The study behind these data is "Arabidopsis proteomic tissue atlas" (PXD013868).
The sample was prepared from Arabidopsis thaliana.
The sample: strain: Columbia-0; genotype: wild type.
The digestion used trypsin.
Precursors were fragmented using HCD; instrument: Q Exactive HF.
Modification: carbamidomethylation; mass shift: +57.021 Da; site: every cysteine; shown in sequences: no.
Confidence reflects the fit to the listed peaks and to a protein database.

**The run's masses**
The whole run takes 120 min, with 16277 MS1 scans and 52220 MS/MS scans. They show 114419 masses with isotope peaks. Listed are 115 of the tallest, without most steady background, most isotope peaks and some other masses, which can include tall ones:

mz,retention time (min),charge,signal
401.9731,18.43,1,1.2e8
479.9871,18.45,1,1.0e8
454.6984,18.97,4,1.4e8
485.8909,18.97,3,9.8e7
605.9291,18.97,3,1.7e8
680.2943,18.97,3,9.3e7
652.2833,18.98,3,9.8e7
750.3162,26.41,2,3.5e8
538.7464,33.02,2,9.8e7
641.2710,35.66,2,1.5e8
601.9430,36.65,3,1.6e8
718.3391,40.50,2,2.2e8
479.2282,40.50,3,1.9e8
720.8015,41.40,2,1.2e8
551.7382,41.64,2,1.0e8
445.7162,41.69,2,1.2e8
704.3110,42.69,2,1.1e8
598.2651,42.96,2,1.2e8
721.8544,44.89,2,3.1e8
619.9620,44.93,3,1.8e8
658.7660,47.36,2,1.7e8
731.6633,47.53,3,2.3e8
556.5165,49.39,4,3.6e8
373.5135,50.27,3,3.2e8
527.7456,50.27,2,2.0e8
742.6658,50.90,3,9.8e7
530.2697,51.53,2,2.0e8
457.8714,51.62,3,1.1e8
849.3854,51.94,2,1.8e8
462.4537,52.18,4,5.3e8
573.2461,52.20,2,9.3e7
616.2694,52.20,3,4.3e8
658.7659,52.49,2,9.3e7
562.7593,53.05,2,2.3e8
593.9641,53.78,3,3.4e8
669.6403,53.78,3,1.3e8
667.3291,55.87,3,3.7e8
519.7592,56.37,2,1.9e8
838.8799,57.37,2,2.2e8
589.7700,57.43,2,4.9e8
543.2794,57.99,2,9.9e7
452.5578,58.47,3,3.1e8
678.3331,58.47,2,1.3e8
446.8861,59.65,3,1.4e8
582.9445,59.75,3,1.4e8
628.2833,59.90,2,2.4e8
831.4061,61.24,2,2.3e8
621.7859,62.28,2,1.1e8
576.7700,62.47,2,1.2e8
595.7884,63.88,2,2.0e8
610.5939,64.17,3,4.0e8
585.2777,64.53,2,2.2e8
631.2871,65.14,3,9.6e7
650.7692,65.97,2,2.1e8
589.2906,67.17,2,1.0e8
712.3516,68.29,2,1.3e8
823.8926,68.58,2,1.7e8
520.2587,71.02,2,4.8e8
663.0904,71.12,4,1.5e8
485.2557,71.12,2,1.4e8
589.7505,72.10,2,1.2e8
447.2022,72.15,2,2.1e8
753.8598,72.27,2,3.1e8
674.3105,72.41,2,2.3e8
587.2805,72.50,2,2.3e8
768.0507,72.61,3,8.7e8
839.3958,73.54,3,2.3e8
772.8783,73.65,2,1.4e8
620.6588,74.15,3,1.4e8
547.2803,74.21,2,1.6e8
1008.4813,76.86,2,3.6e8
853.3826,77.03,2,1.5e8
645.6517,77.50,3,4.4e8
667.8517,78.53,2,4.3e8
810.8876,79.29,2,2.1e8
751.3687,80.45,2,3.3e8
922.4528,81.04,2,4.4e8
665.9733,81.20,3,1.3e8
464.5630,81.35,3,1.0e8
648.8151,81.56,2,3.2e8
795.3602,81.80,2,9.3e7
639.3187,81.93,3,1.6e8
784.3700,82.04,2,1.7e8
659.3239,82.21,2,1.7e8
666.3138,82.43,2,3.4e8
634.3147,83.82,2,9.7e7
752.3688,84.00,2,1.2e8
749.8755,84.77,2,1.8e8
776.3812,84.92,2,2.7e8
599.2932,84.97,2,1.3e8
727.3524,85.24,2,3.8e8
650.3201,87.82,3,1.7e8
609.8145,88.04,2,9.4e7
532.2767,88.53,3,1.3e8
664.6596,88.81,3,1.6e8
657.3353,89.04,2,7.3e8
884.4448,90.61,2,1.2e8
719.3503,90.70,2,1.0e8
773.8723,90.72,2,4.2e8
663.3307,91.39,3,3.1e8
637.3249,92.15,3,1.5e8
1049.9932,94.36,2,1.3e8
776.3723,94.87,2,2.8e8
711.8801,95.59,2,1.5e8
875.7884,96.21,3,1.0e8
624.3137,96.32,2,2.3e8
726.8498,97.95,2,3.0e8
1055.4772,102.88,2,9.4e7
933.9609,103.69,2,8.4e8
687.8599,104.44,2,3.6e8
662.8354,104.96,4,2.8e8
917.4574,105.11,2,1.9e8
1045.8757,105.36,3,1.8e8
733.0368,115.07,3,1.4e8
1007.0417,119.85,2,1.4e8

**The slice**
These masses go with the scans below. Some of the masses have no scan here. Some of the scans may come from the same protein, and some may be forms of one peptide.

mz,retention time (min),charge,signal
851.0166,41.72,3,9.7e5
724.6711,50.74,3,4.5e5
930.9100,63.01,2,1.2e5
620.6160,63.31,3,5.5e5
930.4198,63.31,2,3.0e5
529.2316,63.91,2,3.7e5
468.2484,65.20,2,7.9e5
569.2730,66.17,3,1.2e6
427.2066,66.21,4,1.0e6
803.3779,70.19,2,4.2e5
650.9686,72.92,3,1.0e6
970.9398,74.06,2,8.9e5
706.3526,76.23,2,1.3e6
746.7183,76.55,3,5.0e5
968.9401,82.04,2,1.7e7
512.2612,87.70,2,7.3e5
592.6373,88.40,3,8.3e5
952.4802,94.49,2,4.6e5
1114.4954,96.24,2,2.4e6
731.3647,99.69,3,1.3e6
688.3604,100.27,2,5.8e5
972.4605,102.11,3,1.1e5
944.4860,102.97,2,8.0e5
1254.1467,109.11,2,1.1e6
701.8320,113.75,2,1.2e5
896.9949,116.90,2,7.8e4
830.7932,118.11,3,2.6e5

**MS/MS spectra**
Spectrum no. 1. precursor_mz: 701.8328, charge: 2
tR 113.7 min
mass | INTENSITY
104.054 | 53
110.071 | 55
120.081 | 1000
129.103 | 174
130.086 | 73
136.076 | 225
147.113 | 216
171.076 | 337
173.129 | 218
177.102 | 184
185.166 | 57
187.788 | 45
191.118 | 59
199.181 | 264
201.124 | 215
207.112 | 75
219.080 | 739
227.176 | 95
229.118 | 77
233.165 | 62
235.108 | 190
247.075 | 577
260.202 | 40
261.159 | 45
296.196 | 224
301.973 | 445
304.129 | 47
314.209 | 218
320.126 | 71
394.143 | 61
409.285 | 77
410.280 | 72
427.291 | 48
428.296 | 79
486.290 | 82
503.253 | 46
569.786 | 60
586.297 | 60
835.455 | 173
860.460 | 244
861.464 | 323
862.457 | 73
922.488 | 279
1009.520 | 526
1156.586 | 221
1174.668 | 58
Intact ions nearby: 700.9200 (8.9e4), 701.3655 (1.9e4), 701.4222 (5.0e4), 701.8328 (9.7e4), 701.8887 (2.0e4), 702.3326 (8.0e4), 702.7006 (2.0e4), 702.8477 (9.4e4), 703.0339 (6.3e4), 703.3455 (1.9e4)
Peptide: DMFSSGFEELLK [99%]
Source protein: hypothetical protein (AT9943_LOCUS8958, A0A7G2ECI9)
Peaks accounted for: y1 147.113, y7 835.455, y8 922.488, y9 1009.520, y10 1156.586, b2 247.075, b3 394.143, y1-H2O 129.103, y1-NH3 130.086, y10-H2O++ 569.786, a2 219.080, int(FS-CO) 207.112, int(FS) 235.108, imm. M 104.054, imm. F 120.081
Further peaks fit a co-eluting peptide: ILSLLPFLNNQK, 2+, precursor 700.42. Ions: b2 227.176, b3 314.209, b4 427.291, y4 503.253, y7 860.460

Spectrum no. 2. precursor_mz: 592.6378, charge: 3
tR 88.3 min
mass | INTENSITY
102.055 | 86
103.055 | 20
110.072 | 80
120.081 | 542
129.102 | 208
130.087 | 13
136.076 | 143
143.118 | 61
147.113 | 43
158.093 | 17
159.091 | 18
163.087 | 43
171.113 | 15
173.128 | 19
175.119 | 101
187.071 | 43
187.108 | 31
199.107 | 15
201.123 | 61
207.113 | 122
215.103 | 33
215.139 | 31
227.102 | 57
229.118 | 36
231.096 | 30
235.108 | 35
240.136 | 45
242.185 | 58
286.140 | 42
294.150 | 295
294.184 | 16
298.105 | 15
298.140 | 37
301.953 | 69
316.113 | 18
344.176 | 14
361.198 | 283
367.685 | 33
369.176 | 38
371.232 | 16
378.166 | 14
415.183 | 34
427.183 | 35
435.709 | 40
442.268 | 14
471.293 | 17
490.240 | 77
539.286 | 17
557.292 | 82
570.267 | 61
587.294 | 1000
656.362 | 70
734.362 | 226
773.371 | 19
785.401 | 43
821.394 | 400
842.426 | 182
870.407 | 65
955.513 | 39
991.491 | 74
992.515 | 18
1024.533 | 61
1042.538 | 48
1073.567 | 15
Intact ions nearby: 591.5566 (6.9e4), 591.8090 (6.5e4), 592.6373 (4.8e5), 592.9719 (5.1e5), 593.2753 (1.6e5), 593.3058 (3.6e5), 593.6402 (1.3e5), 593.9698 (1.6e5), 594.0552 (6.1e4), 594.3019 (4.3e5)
Peptide: LKEADVEGLSFPEWR [99%]
Source protein: Protein TUNICAMYCIN INDUCED 1 (TIN1, Q84JN2)
Peaks accounted for: y1 175.119, y2 361.198, y3 490.240, y4 587.294, y4++ 294.150, y5 734.362, y5++ 367.685, y6 821.394, y8 991.491, b2 242.185, b3 371.232, b4 442.268, b5 557.292, b6 656.362, b7 785.401, b8 842.426, b9 955.513, b10 1042.538, y1-NH3 158.093, y4-NH3 570.267, b5-H2O 539.286, b10-H2O 1024.533, int(GL-CO) 143.118, int(GL) 171.113, int(LS-CO) 173.128, int(AD) 187.071, int(DV-CO) 187.108, int(PE-CO) 199.107, int(LS) 201.123, int(SF-CO) 207.113, int(DV) 215.103, int(PE) 227.102, int(VE) 229.118, int(SF) 235.108, int(ADV) 286.140, int(EAD-H2O) 298.105, int(EAD) 316.113, int(EADV) 415.183, imm. E 102.055, imm. F 120.081, imm. W 159.091

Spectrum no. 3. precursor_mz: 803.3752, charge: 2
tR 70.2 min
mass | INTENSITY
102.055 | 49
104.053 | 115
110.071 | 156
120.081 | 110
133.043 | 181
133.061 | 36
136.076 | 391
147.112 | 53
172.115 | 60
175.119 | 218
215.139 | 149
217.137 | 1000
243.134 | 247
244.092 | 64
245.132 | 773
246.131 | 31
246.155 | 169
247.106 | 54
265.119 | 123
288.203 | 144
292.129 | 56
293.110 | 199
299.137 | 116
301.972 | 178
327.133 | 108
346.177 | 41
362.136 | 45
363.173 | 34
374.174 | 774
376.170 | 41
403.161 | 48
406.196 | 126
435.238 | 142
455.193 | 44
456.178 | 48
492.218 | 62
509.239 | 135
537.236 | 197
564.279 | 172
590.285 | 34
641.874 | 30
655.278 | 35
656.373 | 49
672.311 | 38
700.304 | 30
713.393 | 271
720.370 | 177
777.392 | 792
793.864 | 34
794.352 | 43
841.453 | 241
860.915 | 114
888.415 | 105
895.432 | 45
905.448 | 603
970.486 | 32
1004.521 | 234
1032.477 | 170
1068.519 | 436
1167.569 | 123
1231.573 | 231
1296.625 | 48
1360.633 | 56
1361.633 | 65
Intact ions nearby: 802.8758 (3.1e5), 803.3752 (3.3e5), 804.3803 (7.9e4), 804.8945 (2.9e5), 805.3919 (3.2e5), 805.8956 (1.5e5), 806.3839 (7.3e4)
Peptide: MLEYYQGGVEM(+15.99)IR with an M+1 precursor [99%]
Source protein: L-arabinokinase (AN1_LOCUS14623, A0A654FI53)
Peaks accounted for: y1 175.119, y2 288.203, y3 435.238, y4 564.279, y6 720.370, y7 777.392, y8 905.448, y9 1068.519, y10 1231.573, y11 1360.633, b2 245.132, b3 374.174, b4 537.236, b5 700.304, y6-CH4SO 656.373, y7-CH4SO 713.393, y8-CH4SO 841.453, y8-NH3 888.415, y9-CH4SO 1004.521, y11-CH4SO 1296.625, a2 217.137, a3 346.177, a4 509.239, a5 672.311, precursor-H2O++ 793.864, precursor-NH3++ 794.352, int(LE-CO) 215.139, int(LE) 243.134, int(EY-CO) 265.119, int(YQ) 292.129, int(EY) 293.110, int(YY-CO) 299.137, int(YY) 327.133, int(LEY) 406.196, int(YYQ) 455.193, int(EYY) 456.178, imm. E 102.055, imm. M 104.053, imm. Y 136.076, y11 isotope 1361.633

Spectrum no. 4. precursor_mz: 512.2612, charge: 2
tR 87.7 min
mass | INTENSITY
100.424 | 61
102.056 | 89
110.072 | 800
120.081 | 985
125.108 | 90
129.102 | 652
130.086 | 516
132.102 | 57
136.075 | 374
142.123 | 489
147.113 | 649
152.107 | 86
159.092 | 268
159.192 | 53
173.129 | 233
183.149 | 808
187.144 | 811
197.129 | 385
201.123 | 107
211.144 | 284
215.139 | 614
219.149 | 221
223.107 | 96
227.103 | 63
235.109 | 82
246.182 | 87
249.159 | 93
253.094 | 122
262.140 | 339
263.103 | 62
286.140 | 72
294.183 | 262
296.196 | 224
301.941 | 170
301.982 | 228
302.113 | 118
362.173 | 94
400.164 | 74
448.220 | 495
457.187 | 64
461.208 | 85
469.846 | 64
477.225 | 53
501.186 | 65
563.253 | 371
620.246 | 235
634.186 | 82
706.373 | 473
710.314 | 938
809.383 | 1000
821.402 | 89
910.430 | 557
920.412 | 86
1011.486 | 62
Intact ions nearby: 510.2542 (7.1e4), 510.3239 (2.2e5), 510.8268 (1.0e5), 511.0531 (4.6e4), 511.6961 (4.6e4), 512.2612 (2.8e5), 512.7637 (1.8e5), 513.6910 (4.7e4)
Peptide: LTVFDWDK [99%]
Source protein: Protein C2-DOMAIN ABA-RELATED 10 (CAR10, Q9ZVF1)
Peaks accounted for: y1 147.113, y2 262.140, y3 448.220, y5 710.314, y6 809.383, y7 910.430, b2 215.139, y1-H2O 129.102, y1-NH3 130.086, b2-H2O 197.129, b3-H2O 296.196, a2 187.144, int(TV-CO) 173.129, int(TV) 201.123, int(FD-CO) 235.109, int(FD) 263.103, int(DW) 302.113, int(VFD) 362.173, imm. F 120.081, imm. W 159.092

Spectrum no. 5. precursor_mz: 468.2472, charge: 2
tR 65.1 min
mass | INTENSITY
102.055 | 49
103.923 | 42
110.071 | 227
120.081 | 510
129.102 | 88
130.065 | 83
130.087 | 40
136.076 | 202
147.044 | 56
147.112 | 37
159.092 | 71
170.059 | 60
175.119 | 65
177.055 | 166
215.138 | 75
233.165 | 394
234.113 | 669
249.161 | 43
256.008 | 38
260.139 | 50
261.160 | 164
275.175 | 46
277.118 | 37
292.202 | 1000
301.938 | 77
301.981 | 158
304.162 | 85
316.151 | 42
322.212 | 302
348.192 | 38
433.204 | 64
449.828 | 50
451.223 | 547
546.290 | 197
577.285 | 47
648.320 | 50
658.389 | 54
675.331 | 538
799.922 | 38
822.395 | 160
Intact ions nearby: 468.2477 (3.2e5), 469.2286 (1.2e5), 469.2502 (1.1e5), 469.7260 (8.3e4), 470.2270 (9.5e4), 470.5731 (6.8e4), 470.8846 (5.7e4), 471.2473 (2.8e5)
Peptide: LFEIEER [99%]
Source protein: hypothetical protein (AT9943_LOCUS8958, A0A7G2ECI9)
Peaks accounted for: y1 175.119, y2 304.162, y3 433.204, y4 546.290, y5 675.331, y6 822.395, b2 261.160, a2 233.165, imm. E 102.055, imm. F 120.081

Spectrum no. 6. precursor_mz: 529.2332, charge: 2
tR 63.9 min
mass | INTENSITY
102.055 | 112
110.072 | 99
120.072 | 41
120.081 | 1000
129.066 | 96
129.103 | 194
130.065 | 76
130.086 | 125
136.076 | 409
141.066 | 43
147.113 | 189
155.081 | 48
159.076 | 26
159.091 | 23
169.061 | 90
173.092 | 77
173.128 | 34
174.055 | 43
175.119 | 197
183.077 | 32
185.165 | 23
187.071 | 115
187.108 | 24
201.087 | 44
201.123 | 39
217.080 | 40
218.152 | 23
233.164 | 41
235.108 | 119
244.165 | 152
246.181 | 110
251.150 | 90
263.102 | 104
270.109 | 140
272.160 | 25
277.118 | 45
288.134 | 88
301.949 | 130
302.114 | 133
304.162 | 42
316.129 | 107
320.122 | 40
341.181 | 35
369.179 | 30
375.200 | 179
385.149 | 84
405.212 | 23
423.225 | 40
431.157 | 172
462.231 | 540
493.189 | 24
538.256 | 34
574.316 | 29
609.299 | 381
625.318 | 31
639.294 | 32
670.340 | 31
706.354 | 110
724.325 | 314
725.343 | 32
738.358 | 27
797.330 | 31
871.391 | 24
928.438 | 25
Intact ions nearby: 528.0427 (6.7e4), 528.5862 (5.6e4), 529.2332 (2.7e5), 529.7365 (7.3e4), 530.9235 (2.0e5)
Peptide: EGFDFSAER [99%]
Source protein: L-galactose dehydrogenase (LGALDH, O81884)
Peaks accounted for: y1 175.119, y2 304.162, y3 375.200, y4 462.231, y5 609.299, y6 724.325, y7 871.391, b2 187.071, b2-H2O 169.061, b3-H2O 316.129, b4-H2O 431.157, a1 102.055, a2 159.076, int(AE-CO) 173.092, int(AE-H2O) 183.077, int(AE) 201.087, int(FS) 235.108, int(FD) 263.102, int(GFD) 320.122, imm. F 120.081

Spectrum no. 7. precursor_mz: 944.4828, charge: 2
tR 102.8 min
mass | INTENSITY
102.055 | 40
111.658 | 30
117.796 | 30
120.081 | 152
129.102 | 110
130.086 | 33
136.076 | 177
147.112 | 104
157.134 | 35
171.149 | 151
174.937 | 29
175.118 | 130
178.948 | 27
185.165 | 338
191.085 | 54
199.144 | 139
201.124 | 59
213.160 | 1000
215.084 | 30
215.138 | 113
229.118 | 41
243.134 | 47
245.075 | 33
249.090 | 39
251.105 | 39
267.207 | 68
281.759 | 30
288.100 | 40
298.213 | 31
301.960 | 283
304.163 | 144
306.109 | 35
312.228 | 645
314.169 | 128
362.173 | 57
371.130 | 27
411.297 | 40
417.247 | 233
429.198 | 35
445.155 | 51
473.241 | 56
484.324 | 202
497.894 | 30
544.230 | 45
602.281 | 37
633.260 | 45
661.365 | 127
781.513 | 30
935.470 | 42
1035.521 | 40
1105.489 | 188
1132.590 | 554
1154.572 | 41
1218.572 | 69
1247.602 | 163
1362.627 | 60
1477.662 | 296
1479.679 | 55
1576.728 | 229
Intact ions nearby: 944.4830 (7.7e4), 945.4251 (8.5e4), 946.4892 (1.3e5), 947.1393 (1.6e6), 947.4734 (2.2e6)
Peptide: VLVVDDDPTCLMILER [99%]
Source protein: Two-component response regulator ARR1 (ARR1, Q940D0) (or a close relative)
Peaks accounted for: y1 175.118, y2 304.163, y3 417.247, y5 661.365, y8 1035.521, y9 1132.590, y10 1247.602, y11 1362.627, y12 1477.662, y13 1576.728, b2 213.160, b3 312.228, b4 411.297, a2 185.165, precursor-H2O++ 935.470, int(VV-CO) 171.149, int(VV) 199.144, int(LE-CO) 215.138, int(LE) 243.134, int(VVD) 314.169, int(VVDD) 429.198, int(VDDD) 445.155, imm. E 102.055

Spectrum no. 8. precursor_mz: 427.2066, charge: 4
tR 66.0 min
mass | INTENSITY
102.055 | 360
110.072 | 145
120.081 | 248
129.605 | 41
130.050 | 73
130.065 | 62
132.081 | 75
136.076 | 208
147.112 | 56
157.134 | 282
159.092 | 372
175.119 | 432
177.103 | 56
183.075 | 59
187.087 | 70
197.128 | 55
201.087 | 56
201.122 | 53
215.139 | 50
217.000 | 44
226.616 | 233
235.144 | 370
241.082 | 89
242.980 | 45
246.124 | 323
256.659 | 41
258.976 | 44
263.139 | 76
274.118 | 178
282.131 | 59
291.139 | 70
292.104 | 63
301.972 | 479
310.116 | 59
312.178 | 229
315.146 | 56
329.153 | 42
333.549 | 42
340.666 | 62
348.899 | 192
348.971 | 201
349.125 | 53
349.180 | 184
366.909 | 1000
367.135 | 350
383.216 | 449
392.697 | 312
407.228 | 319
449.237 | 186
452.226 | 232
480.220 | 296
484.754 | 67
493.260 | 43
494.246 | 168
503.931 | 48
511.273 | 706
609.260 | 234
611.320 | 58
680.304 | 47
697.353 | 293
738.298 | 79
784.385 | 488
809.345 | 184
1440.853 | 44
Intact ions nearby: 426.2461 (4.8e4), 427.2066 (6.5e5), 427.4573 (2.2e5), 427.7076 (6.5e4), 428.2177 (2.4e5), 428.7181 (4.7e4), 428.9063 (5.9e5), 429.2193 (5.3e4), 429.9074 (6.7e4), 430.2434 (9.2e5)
Peptide: GDHGIEEALSWQAHR [99%]
Source protein: Type II inositol polyphosphate 5-phosphatase 15 (IP5P15, Q84W55)
Peaks accounted for: y1 175.119, y2 312.178, y3 383.216, y4 511.273, y5 697.353, y5++ 349.180, y6 784.385, y6++ 392.697, y7++ 449.237, y8++ 484.754, b3 310.116, b4 367.135, b5 480.220, b6 609.260, b7 738.298, b8 809.345, y4-H2O 493.260, y4-NH3 494.246, y5-NH3++ 340.666, b3-H2O 292.104, b4-H2O 349.125, a5 452.226, int(EA-H2O) 183.075, int(EA) 201.087, int(LS) 201.122, int(SW-CO) 246.124, int(SW) 274.118, int(WQ) 315.146, imm. E 102.055, imm. H 110.072, imm. W 159.092

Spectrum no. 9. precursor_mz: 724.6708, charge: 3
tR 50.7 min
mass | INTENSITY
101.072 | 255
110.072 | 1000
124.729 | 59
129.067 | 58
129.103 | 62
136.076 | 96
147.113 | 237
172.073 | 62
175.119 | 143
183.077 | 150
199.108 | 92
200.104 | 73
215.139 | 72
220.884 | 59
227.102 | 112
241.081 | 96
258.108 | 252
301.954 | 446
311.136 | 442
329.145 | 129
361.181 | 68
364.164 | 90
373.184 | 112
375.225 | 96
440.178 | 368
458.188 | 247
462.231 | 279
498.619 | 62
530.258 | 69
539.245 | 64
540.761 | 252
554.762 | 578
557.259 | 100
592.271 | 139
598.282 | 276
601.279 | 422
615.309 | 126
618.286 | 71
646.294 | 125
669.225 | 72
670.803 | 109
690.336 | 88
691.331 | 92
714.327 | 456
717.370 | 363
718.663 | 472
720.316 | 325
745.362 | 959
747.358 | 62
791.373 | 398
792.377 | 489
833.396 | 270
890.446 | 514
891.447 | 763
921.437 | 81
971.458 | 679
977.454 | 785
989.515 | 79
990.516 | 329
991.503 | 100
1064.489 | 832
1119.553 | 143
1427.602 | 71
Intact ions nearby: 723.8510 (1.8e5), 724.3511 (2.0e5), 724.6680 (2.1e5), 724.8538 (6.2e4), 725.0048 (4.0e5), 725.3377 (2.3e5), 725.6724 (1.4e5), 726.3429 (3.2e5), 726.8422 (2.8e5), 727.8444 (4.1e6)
Peptide: RSEWSVPEHSGSIEETGER [99%]
Source protein: Two-component response regulator ARR1 (ARR1, Q940D0)
Peaks accounted for: y1 175.119, y3 361.181, y4 462.231, y6 720.316, y7 833.396, y9 977.454, y10 1064.489, y11++ 601.279, y13++ 714.327, b3 373.184, b5 646.294, b6 745.362, b8 971.458, b9++ 554.762, b10++ 598.282, b14++ 791.373, y11-H2O++ 592.271, a6 717.370, precursor-H2O+++ 718.663, int(PE-CO) 199.108, int(PE) 227.102, int(PEH) 364.164, imm. H 110.072
Further peaks fit a co-eluting peptide: EAQEVVTEADVEK, 2+, precursor 723.85. Ions: y1 147.113, b3 329.145, y3 375.225, b4 458.188, b5 557.259, y6 690.336, y8 890.446, y9 989.515

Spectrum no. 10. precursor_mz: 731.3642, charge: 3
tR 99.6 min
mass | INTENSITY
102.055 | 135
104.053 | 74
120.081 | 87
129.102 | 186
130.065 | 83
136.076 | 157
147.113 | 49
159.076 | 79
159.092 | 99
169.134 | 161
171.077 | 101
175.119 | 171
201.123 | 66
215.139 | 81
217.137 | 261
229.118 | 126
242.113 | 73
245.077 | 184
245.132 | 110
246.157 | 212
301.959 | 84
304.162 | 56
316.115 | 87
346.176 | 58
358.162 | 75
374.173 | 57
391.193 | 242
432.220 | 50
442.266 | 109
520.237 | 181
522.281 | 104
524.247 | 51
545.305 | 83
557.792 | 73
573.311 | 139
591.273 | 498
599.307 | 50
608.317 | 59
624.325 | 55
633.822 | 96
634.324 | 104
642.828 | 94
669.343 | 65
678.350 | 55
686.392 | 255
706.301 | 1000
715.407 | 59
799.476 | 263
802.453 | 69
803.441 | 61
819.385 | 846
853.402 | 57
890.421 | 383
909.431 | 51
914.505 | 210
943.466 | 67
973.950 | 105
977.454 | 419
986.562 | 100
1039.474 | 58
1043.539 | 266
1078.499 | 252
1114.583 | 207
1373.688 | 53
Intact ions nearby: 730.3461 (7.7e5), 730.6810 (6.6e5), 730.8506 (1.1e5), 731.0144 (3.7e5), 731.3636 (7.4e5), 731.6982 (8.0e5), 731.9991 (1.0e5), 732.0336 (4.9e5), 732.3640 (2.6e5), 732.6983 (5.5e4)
Peptide: KAEIMLLDEATSALDAESER [99%]
Source protein: ABC transporter B family member 1 (ABCB1, Q9ZR72)
Peaks accounted for: y1 175.119, y2 304.162, y3 391.193, y4 520.237, y5 591.273, y6 706.301, y7 819.385, y8 890.421, y9 977.454, y10 1078.499, b4 442.266, b5 573.311, b6 686.392, b7 799.476, b8 914.505, b9 1043.539, b9++ 522.281, b10 1114.583, b10++ 557.792, b11++ 608.317, b13 1373.688, b11-H2O++ 599.307, b12-H2O++ 642.828, b13-H2O++ 678.350, int(SA) 159.076, int(LD-CO) 201.123, int(LD) 229.118, int(DE) 245.077, int(DEA) 316.115, int(LDE) 358.162, imm. E 102.055, imm. M 104.053
Further peaks fit a co-eluting peptide: IMEIDDHIGCAMSGLIADAR, 3+, precursor 730.01. Ions: b2 245.132, y2 246.157, b3 374.173, y4 432.220, y5 545.305, y7 715.407

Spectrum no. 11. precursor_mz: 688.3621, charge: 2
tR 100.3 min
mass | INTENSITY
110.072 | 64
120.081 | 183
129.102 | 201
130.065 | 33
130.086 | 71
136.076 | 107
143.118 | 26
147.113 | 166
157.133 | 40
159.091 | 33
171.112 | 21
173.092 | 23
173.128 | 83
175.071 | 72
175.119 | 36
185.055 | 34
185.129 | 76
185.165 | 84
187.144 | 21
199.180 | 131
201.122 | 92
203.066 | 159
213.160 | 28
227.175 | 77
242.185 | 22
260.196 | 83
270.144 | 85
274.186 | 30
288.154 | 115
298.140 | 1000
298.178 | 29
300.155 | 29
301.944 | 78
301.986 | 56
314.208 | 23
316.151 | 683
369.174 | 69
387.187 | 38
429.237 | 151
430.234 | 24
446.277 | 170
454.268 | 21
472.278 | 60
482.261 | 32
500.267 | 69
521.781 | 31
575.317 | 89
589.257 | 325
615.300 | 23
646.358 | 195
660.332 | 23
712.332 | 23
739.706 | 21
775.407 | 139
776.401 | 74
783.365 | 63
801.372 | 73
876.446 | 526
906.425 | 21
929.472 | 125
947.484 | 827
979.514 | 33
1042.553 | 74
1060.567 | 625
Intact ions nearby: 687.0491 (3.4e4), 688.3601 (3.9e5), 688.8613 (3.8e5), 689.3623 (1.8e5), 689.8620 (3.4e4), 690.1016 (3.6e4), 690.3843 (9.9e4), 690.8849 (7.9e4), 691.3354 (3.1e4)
Peptide: DSILATEAEWLK [99%]
Source protein: L-arabinokinase (AN1_LOCUS14623, A0A654FI53)
Peaks accounted for: y1 147.113, y2 260.196, y3 446.277, y4 575.317, y5 646.358, y6 775.407, y7 876.446, y8 947.484, y9 1060.567, b2 203.066, b3 316.151, b4 429.237, b5 500.267, y1-H2O 129.102, y1-NH3 130.086, y2-H2O 242.185, y8-H2O 929.472, y9-H2O 1042.553, y9-H2O++ 521.781, b2-H2O 185.055, b3-H2O 298.140, b5-H2O 482.261, a2 175.071, a3 288.154, a5 472.278, int(LA-CO) 157.133, int(AT) 173.092, int(SI-CO) 173.128, int(LA) 185.129, int(IL-CO) 199.180, int(SI) 201.122, int(IL) 227.175, int(SIL) 314.208, imm. W 159.091

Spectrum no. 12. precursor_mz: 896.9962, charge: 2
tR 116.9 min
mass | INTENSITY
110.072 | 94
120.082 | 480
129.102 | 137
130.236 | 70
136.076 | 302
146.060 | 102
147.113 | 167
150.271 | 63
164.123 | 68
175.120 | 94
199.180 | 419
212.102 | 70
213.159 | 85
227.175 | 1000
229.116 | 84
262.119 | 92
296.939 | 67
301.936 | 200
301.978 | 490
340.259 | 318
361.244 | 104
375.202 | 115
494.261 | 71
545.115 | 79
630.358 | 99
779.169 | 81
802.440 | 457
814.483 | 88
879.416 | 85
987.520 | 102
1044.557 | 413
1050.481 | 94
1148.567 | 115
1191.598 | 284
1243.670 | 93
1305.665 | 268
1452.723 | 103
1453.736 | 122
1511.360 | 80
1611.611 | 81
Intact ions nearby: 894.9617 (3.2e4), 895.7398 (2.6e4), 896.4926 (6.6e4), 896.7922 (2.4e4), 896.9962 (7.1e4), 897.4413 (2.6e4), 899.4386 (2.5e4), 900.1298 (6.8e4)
Peptide: LLIFNFGGQPTGWTLK with an M+1 precursor [99%]
Source protein: L-arabinokinase (AN1_LOCUS14623, A0A654FI53)
Peaks accounted for: y1 147.113, y3 361.244, y7 802.440, y9 987.520, y9++ 494.261, y10 1044.557, y11 1191.598, y12 1305.665, y13 1452.723, b2 227.175, b3 340.259, y1-H2O 129.102, a2 199.180, int(FN) 262.119, int(IFN) 375.202, imm. F 120.082, y13 isotope 1453.736

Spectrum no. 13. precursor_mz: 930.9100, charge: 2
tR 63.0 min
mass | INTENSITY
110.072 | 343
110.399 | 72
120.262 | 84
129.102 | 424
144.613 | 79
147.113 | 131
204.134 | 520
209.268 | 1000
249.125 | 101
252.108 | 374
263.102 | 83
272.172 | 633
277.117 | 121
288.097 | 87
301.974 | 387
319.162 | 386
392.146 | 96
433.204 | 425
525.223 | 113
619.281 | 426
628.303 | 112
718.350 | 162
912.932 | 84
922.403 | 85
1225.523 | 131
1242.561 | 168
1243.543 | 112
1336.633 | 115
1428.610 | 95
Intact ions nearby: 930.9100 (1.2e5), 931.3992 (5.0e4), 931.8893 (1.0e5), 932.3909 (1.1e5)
Peptide: HNCLSDESSIVWNN(+0.98)GK [99%]
Source protein: Protein C2-DOMAIN ABA-RELATED 10 (CAR10, Q9ZVF1)
Peaks accounted for: y1 147.113, y2 204.134, y3 319.162, y4 433.204, y5 619.281, y6 718.350, b2 252.108, b4 525.223, b12 1428.610, y1-H2O 129.102, b11-NH3 1225.523, precursor-NH3++ 922.403, imm. H 110.072

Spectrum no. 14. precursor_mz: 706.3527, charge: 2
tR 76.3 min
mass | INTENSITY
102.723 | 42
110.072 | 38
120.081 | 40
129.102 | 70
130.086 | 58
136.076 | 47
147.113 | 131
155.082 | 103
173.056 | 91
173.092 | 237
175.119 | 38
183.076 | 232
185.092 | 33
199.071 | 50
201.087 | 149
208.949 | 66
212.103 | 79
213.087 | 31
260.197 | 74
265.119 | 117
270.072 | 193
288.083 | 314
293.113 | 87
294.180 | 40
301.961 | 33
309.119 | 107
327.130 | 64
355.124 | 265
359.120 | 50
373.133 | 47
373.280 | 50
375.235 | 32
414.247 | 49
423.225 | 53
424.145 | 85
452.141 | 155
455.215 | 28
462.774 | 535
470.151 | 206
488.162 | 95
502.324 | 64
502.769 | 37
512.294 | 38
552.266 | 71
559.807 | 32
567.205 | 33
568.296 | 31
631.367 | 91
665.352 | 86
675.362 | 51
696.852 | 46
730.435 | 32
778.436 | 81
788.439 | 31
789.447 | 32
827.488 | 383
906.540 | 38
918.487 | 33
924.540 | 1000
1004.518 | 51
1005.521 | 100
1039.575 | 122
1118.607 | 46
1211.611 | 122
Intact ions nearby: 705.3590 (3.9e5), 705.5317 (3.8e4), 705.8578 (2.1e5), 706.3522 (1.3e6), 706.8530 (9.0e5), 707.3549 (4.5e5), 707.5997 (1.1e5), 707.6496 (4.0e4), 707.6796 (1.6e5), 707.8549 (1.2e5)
Peptide: EAGDDPPVEEILK [99%]
Source protein: Thioredoxin-like protein AAED1, chloroplastic (At2g37240, Q9ZUU2)
Peaks accounted for: y1 147.113, y2 260.197, y3 373.280, y4 502.324, y5 631.367, y6 730.435, y7 827.488, y7++ 414.247, y8 924.540, y8++ 462.774, y9 1039.575, y11 1211.611, b2 201.087, b4 373.133, b5 488.162, y1-H2O 129.102, y1-NH3 130.086, b2-H2O 183.076, b4-H2O 355.124, b5-H2O 470.151, b6-H2O 567.205, a2 173.092, int(GD) 173.056, int(DP-CO) 185.092, int(DP) 213.087, int(GDD) 288.083, int(PPV) 294.180, int(AGDD) 359.120, int(PPVE) 423.225, int(PVEE) 455.215, int(PPVEE) 552.266, int(PVEEI) 568.296, int(PPVEEI) 665.352

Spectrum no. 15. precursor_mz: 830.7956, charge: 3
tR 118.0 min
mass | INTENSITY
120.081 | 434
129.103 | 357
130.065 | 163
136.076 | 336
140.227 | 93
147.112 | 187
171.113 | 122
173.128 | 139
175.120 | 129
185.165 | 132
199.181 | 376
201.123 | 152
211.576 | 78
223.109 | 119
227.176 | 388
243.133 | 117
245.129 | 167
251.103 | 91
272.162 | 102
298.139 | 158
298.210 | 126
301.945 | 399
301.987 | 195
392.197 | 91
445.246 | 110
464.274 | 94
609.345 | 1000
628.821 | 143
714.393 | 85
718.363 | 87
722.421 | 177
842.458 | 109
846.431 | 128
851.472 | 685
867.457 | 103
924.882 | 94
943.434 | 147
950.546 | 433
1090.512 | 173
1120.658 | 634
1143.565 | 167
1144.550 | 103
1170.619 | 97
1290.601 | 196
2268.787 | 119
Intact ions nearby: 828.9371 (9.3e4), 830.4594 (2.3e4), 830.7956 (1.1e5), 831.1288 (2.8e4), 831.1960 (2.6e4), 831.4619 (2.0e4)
Peptide: LLAM(+15.99)ICQPAEILGLVEIPSHIR with an M+1 precursor [99%]
Source protein: L-arabinokinase (AN1_LOCUS14623, A0A654FI53)
Peaks accounted for: y1 175.120, y5 609.345, y6 722.421, y7 851.472, y8 950.546, y10 1120.658, b2 227.176, b3 298.210, b4 445.246, b6 718.363, b7 846.431, b10 1143.565, a2 199.181, int(LG) 171.113, int(EI) 243.133, int(PAE) 298.139

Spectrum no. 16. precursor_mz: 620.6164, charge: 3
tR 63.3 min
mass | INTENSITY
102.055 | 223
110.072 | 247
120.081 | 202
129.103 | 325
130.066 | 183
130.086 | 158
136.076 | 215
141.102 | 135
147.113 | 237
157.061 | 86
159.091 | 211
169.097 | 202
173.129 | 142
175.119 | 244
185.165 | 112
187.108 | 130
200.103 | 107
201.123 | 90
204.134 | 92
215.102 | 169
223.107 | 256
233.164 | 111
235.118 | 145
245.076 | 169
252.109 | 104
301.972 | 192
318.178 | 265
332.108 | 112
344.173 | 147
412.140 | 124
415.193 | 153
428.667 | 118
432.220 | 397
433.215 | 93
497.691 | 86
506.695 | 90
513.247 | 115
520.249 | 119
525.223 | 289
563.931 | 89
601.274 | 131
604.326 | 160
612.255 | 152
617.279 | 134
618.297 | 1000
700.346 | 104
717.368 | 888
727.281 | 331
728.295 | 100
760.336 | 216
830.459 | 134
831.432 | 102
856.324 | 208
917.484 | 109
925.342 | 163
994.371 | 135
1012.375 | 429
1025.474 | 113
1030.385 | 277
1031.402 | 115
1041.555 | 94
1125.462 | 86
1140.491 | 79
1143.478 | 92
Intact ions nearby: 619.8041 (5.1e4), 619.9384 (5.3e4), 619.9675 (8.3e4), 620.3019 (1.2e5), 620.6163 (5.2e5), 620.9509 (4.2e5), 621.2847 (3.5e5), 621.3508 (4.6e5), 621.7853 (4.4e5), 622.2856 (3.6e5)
Against scan 13, this peptide measures about 0.98 Da lighter. Recurring here: scan 13's b2, b4, y1 and y2. Shifted by that mass: scan 13's y3 to 318.178, y4 to 432.220, y5 to 618.297, y6 to 717.368.
Peptide: HNCLSDESSIVWNNGK [99%]
Source protein: Protein C2-DOMAIN ABA-RELATED 10 (CAR10, Q9ZVF1)
Peaks accounted for: y1 147.113, y2 204.134, y3 318.178, y4 432.220, y5 618.297, y6 717.368, y7 830.459, y8 917.484, b2 252.109, b3 412.140, b4 525.223, b5 612.255, b6 727.281, b7 856.324, b7++ 428.667, b9 1030.385, b10 1143.478, y1-H2O 129.103, y1-NH3 130.086, y2-NH3 187.108, y4-NH3 415.193, y5-NH3 601.274, y6-NH3 700.346, b8-H2O 925.342, b9-H2O 1012.375, b9-H2O++ 506.695, b10-H2O 1125.462, int(LS-CO) 173.129, int(LS) 201.123, int(DE) 245.076, int(SDE) 332.108, imm. E 102.055, imm. H 110.072, imm. W 159.091

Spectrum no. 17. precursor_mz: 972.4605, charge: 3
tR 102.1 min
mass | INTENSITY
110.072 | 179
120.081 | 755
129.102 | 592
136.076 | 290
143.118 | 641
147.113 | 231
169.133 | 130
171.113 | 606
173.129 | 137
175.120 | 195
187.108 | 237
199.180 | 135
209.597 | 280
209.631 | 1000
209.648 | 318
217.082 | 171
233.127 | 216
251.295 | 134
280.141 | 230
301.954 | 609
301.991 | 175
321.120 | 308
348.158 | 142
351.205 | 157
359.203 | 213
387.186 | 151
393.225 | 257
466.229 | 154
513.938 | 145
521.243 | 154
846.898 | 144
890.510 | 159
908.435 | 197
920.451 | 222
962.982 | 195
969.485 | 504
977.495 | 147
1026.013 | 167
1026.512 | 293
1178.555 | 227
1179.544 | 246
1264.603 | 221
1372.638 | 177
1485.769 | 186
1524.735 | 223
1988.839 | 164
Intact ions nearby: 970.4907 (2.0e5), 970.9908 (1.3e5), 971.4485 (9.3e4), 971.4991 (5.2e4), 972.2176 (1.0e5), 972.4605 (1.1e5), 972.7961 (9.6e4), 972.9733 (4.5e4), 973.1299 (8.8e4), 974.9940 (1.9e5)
Peptide: VATDTATMAFHEQYSNQEDLMSALLK with an M+1 precursor [60%]
Source protein: Two-component response regulator ARR1 (ARR1, Q940D0), if the peptide is right
Peaks accounted for: y1 147.113, y8 890.510, y20++ 1178.555, y22++ 1264.603, y24++ 1372.638, b2 171.113, b4 387.186, y1-H2O 129.102, a2 143.118, imm. H 110.072, imm. F 120.081, imm. Y 136.076

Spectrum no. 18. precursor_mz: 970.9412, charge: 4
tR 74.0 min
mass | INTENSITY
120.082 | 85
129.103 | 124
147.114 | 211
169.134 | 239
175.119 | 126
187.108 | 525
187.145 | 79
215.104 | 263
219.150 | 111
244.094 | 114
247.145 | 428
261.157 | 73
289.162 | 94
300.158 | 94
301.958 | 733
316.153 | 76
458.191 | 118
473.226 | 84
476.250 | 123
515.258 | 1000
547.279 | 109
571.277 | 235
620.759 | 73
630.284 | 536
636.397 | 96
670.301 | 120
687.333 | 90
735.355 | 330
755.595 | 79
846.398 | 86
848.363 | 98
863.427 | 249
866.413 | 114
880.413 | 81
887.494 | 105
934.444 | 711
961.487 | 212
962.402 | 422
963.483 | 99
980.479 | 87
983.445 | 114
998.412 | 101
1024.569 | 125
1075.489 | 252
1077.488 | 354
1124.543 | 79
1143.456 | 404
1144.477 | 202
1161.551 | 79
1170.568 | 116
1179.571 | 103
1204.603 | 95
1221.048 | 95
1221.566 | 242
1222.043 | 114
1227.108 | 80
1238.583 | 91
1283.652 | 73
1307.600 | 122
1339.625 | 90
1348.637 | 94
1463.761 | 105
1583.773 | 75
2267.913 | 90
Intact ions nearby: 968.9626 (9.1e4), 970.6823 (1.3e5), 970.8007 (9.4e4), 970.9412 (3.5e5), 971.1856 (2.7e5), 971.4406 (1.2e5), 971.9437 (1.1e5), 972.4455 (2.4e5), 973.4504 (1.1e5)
Peptide: HLGAECSLDCPVVSSISQYDACM(+15.99)EVTDSDHKPVR with an M+2 precursor [60%]
Source protein: Type II inositol polyphosphate 5-phosphatase 15 (IP5P15, Q84W55), if the peptide is right
Peaks accounted for: y1 175.119, y5 636.397, y21++ 1221.048, y23+++ 880.413, b10 1143.456, b11++ 620.759, b12++ 670.301

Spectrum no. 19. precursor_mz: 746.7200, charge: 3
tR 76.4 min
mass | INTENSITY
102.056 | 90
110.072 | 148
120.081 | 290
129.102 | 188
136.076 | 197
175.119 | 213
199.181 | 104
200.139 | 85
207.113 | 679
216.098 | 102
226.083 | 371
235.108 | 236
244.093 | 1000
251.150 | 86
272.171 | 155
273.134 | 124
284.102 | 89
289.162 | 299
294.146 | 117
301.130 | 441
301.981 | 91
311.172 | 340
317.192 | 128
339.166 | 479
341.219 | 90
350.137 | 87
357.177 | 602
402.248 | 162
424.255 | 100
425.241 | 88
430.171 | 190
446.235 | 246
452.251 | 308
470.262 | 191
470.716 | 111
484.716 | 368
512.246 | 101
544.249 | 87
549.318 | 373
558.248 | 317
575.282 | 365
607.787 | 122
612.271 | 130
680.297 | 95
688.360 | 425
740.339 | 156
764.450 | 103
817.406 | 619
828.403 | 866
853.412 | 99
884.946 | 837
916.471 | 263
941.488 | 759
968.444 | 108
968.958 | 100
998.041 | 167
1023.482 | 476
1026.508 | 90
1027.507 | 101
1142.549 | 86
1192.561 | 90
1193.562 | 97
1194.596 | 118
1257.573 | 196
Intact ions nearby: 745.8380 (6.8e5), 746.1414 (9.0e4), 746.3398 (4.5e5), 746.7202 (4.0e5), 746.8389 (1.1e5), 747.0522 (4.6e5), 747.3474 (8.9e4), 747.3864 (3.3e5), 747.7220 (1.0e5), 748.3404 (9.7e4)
Peptide: ENILLGRPDADQVEIEEAAR [99%]
Source protein: ABC transporter B family member 1 (ABCB1, Q9ZR72)
Peaks accounted for: y1 175.119, y3 317.192, y4 446.235, y5 575.282, y6 688.360, y7 817.406, y8 916.471, y15++ 828.403, y16++ 884.946, y17++ 941.488, b2 244.093, b3 357.177, b4 470.262, y5-NH3 558.248, y9-NH3 1027.507, b2-H2O 226.083, b3-H2O 339.166, b4-H2O 452.251, a1 102.056, a2 216.098, int(NIL) 341.219

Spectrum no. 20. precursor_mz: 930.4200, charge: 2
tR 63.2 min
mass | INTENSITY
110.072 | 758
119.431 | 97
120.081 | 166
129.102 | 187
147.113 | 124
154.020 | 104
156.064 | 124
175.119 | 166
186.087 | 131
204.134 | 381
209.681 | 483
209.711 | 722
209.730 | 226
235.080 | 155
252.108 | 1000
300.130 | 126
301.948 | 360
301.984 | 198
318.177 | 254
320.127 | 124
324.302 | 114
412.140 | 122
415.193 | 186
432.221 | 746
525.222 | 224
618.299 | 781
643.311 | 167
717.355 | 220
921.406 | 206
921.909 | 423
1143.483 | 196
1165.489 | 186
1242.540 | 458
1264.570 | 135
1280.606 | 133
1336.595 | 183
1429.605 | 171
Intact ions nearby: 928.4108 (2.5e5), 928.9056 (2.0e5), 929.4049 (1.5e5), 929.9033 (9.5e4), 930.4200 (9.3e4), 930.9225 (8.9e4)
Same neutral mass as scan 16, at another charge and at about the same time. Shared peaks include scan 16's b3, b4, b10, y1, y2, y3, y4 and y5.
Peptide: HNCLSDESSIVWNNGK [99%]
Source protein: Protein C2-DOMAIN ABA-RELATED 10 (CAR10, Q9ZVF1)
Peaks accounted for: y1 147.113, y2 204.134, y3 318.177, y4 432.221, y5 618.299, b2 252.108, b3 412.140, b4 525.222, b10 1143.483, b11 1242.540, y1-H2O 129.102, y4-NH3 415.193, b2-NH3 235.080, precursor-H2O++ 921.406, precursor-NH3++ 921.909, imm. H 110.072

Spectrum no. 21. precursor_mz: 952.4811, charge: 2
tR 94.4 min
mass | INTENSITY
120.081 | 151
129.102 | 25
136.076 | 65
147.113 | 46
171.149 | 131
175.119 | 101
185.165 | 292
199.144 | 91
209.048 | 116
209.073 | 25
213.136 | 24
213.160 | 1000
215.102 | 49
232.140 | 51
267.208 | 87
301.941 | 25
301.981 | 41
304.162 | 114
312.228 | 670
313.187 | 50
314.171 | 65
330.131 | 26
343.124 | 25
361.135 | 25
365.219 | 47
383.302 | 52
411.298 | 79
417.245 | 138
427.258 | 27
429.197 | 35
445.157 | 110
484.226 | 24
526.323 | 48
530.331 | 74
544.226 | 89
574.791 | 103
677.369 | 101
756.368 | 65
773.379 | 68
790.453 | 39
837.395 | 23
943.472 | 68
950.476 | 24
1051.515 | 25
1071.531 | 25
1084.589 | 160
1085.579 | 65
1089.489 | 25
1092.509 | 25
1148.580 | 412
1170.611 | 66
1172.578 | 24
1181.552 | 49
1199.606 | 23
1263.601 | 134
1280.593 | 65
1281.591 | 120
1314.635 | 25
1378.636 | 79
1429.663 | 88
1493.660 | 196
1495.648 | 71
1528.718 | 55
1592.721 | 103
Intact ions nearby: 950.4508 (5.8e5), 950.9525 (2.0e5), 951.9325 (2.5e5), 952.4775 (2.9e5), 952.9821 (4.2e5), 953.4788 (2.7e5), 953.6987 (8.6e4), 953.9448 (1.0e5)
Against scan 7, the neutral mass is about 16.00 Da heavier. Shared peaks include that scan's b2, b3, b4, y1, y2 and y3. Moved by the same mass: scan 7's y5 to 677.369, y8 to 1051.515, y9 to 1148.580, y10 to 1263.601, y11 to 1378.636.
Peptide: VLVVDDDPTCLM(+15.99)ILER [99%]
Source protein: Two-component response regulator ARR1 (ARR1, Q940D0) (or a close relative)
Peaks accounted for: y1 175.119, y2 304.162, y3 417.245, y4 530.331, y5 677.369, y6 790.453, y7 950.476, y8 1051.515, y9 1148.580, y9++ 574.791, y10 1263.601, y11 1378.636, y12 1493.660, y13 1592.721, b2 213.160, b3 312.228, b4 411.298, b5 526.323, b7 756.368, y10-CH4SO 1199.606, y11-CH4SO 1314.635, y12-CH4SO 1429.663, y14-H2O++ 837.395, a2 185.165, a4 383.302, precursor-H2O++ 943.472, int(VV-CO) 171.149, int(VV) 199.144, int(VD) 215.102, int(VVD) 314.171, int(VDD) 330.131, int(LVVD) 427.258, int(VVDD) 429.197, int(VDDD) 445.157

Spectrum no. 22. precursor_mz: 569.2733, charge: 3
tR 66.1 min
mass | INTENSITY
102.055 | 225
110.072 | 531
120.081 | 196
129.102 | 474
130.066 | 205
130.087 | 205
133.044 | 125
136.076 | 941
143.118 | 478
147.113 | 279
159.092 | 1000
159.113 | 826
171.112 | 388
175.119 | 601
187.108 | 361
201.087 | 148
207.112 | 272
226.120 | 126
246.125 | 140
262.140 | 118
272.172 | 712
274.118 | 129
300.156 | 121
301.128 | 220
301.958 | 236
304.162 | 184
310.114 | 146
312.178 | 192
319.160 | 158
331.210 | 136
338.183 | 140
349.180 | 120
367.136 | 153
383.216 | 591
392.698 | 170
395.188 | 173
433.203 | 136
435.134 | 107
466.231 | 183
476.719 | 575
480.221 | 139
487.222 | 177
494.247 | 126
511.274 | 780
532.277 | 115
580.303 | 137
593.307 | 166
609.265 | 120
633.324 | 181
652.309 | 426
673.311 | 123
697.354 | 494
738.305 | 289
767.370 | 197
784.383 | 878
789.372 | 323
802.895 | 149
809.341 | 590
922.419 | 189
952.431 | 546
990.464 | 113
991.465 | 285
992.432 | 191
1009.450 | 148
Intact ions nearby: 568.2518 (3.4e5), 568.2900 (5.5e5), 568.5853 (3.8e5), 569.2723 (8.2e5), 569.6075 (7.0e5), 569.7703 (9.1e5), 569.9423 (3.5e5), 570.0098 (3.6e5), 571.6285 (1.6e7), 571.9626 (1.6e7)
The same neutral mass as scan 8, at another charge and at about the same time. Recurring here: scan 8's y1, y2, y3, y4, y5, y5++, y6 and y6++.
Peptide: GDHGIEEALSWQAHR [99%]
Source protein: Type II inositol polyphosphate 5-phosphatase 15 (IP5P15, Q84W55)
Peaks accounted for: y1 175.119, y2 312.178, y3 383.216, y4 511.274, y5 697.354, y5++ 349.180, y6 784.383, y6++ 392.698, b3 310.114, b4 367.136, b5 480.221, b6 609.265, b7 738.305, b8 809.341, b9 922.419, b10 1009.450, y4-NH3 494.247, int(GI-CO) 143.118, int(GI) 171.112, int(EA) 201.087, int(SW-CO) 246.125, int(SW) 274.118, int(GIE) 300.156, imm. E 102.055, imm. H 110.072, imm. W 159.092
Further peaks fit a co-eluting peptide: SVYHWFGDK, 2+, precursor 569.77. Ions: y1 147.113, b2 187.108, y2 262.140, y3 319.160, y4 466.231, y5 652.309, b5 673.311, y6 789.372, y7 952.431

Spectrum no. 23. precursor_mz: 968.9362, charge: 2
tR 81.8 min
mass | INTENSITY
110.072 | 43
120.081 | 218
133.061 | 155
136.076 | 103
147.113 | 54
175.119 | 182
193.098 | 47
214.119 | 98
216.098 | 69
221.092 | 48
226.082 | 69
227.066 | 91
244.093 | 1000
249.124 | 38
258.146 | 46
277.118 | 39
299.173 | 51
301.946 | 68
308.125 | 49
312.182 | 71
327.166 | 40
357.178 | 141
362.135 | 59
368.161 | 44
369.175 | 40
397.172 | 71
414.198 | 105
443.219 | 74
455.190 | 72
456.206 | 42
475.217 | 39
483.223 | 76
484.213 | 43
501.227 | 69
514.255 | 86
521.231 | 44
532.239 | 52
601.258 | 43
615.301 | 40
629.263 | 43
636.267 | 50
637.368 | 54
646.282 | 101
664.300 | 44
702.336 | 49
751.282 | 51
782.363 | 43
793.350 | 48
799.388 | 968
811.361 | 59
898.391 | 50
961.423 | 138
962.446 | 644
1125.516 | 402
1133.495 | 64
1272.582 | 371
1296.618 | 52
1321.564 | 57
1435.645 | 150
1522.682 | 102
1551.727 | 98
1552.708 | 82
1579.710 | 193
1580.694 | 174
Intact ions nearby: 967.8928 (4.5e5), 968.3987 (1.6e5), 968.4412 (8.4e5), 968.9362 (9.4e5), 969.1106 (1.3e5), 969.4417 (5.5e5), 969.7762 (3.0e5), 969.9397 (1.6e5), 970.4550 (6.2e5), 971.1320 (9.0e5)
Peptide: unknown
A peptide near this m/z would explain some peaks: DQIGSYFYYPSTAMHR, 2+, precursor 968.44. Ions: y1 175.119, b2 244.093, b3 357.178, b4 414.198, y3 443.219, b5 501.227, y4 514.255, y5 615.301, y6 702.336, y7 799.388, b7 811.361, y8 962.446, y9 1125.516, y10 1272.582, y11 1435.645, y12 1522.682

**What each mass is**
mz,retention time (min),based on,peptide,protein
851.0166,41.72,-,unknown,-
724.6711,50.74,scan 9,RSEWSVPEHSGSIEETGER,ARR1
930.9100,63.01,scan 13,HNCLSDESSIVWNN(+0.98)GK,CAR10
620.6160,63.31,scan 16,HNCLSDESSIVWNNGK,CAR10
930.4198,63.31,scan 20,HNCLSDESSIVWNNGK,CAR10
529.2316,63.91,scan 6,EGFDFSAER,LGALDH
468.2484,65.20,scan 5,LFEIEER,hypothetical protein (A0A7G2ECI9)
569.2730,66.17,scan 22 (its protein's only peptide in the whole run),GDHGIEEALSWQAHR,IP5P15 (rests on one peptide)
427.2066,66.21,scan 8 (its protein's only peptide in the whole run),GDHGIEEALSWQAHR,IP5P15 (rests on one peptide)
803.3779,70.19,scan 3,MLEYYQGGVEM(+15.99)IR with an M+1 precursor,L-arabinokinase (A0A654FI53)
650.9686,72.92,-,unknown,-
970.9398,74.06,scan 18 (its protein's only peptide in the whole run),HLGAECSLDCPVVSSISQYDACM(+15.99)EVTDSDHKPVR with an M+2 precursor (uncertain),"IP5P15, if the peptide is right (rests on one peptide)"
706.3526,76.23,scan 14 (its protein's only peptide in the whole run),EAGDDPPVEEILK,At2g37240 (rests on one peptide)
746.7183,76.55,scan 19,ENILLGRPDADQVEIEEAAR,ABCB1
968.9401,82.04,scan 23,unknown,-
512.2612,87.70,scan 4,LTVFDWDK,CAR10
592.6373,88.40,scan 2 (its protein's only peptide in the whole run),LKEADVEGLSFPEWR,TIN1 (rests on one peptide)
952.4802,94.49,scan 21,VLVVDDDPTCLM(+15.99)ILER,ARR1 (or a close relative)
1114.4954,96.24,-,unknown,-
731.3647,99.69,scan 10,KAEIMLLDEATSALDAESER,ABCB1
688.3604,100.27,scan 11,DSILATEAEWLK,L-arabinokinase (A0A654FI53)
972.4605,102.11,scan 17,VATDTATMAFHEQYSNQEDLMSALLK with an M+1 precursor (uncertain),"ARR1, if the peptide is right"
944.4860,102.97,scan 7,VLVVDDDPTCLMILER,ARR1 (or a close relative)
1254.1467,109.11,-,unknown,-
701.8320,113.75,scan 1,DMFSSGFEELLK,hypothetical protein (A0A7G2ECI9)
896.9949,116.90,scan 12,LLIFNFGGQPTGWTLK with an M+1 precursor,L-arabinokinase (A0A654FI53)
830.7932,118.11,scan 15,LLAM(+15.99)ICQPAEILGLVEIPSHIR with an M+1 precursor,L-arabinokinase (A0A654FI53)

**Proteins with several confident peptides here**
- Scans 1 and 5: 2 peptides of hypothetical protein (AT9943_LOCUS8958, A0A7G2ECI9). These scans cover residues 866-872 and 1674-1685 of its 2031 residues.
- Scans 3, 11, 12 and 15: 4 peptides of L-arabinokinase (AN1_LOCUS14623, A0A654FI53). These scans cover residues 111-122, 232-247, 327-339 and 698-719 of its 973 residues.
- Scans 4, 13, 16 and 20: 2 peptides of Protein C2-DOMAIN ABA-RELATED 10 (CAR10, Q9ZVF1). These scans cover residues 70-77 and 121-136 of its 180 residues.
- Scans 7, 9 and 21: 2 peptides of Two-component response regulator ARR1 (ARR1, Q940D0). These scans cover residues 39-54 and 157-175 of its 690 residues. 1 of the peptides could also come from a close relative. Scan 17 may belong here too.
- Scans 10 and 19: 2 peptides of ABC transporter B family member 1 (ABCB1, Q9ZR72). These scans cover residues 462-481 and 1180-1199 of its 1286 residues.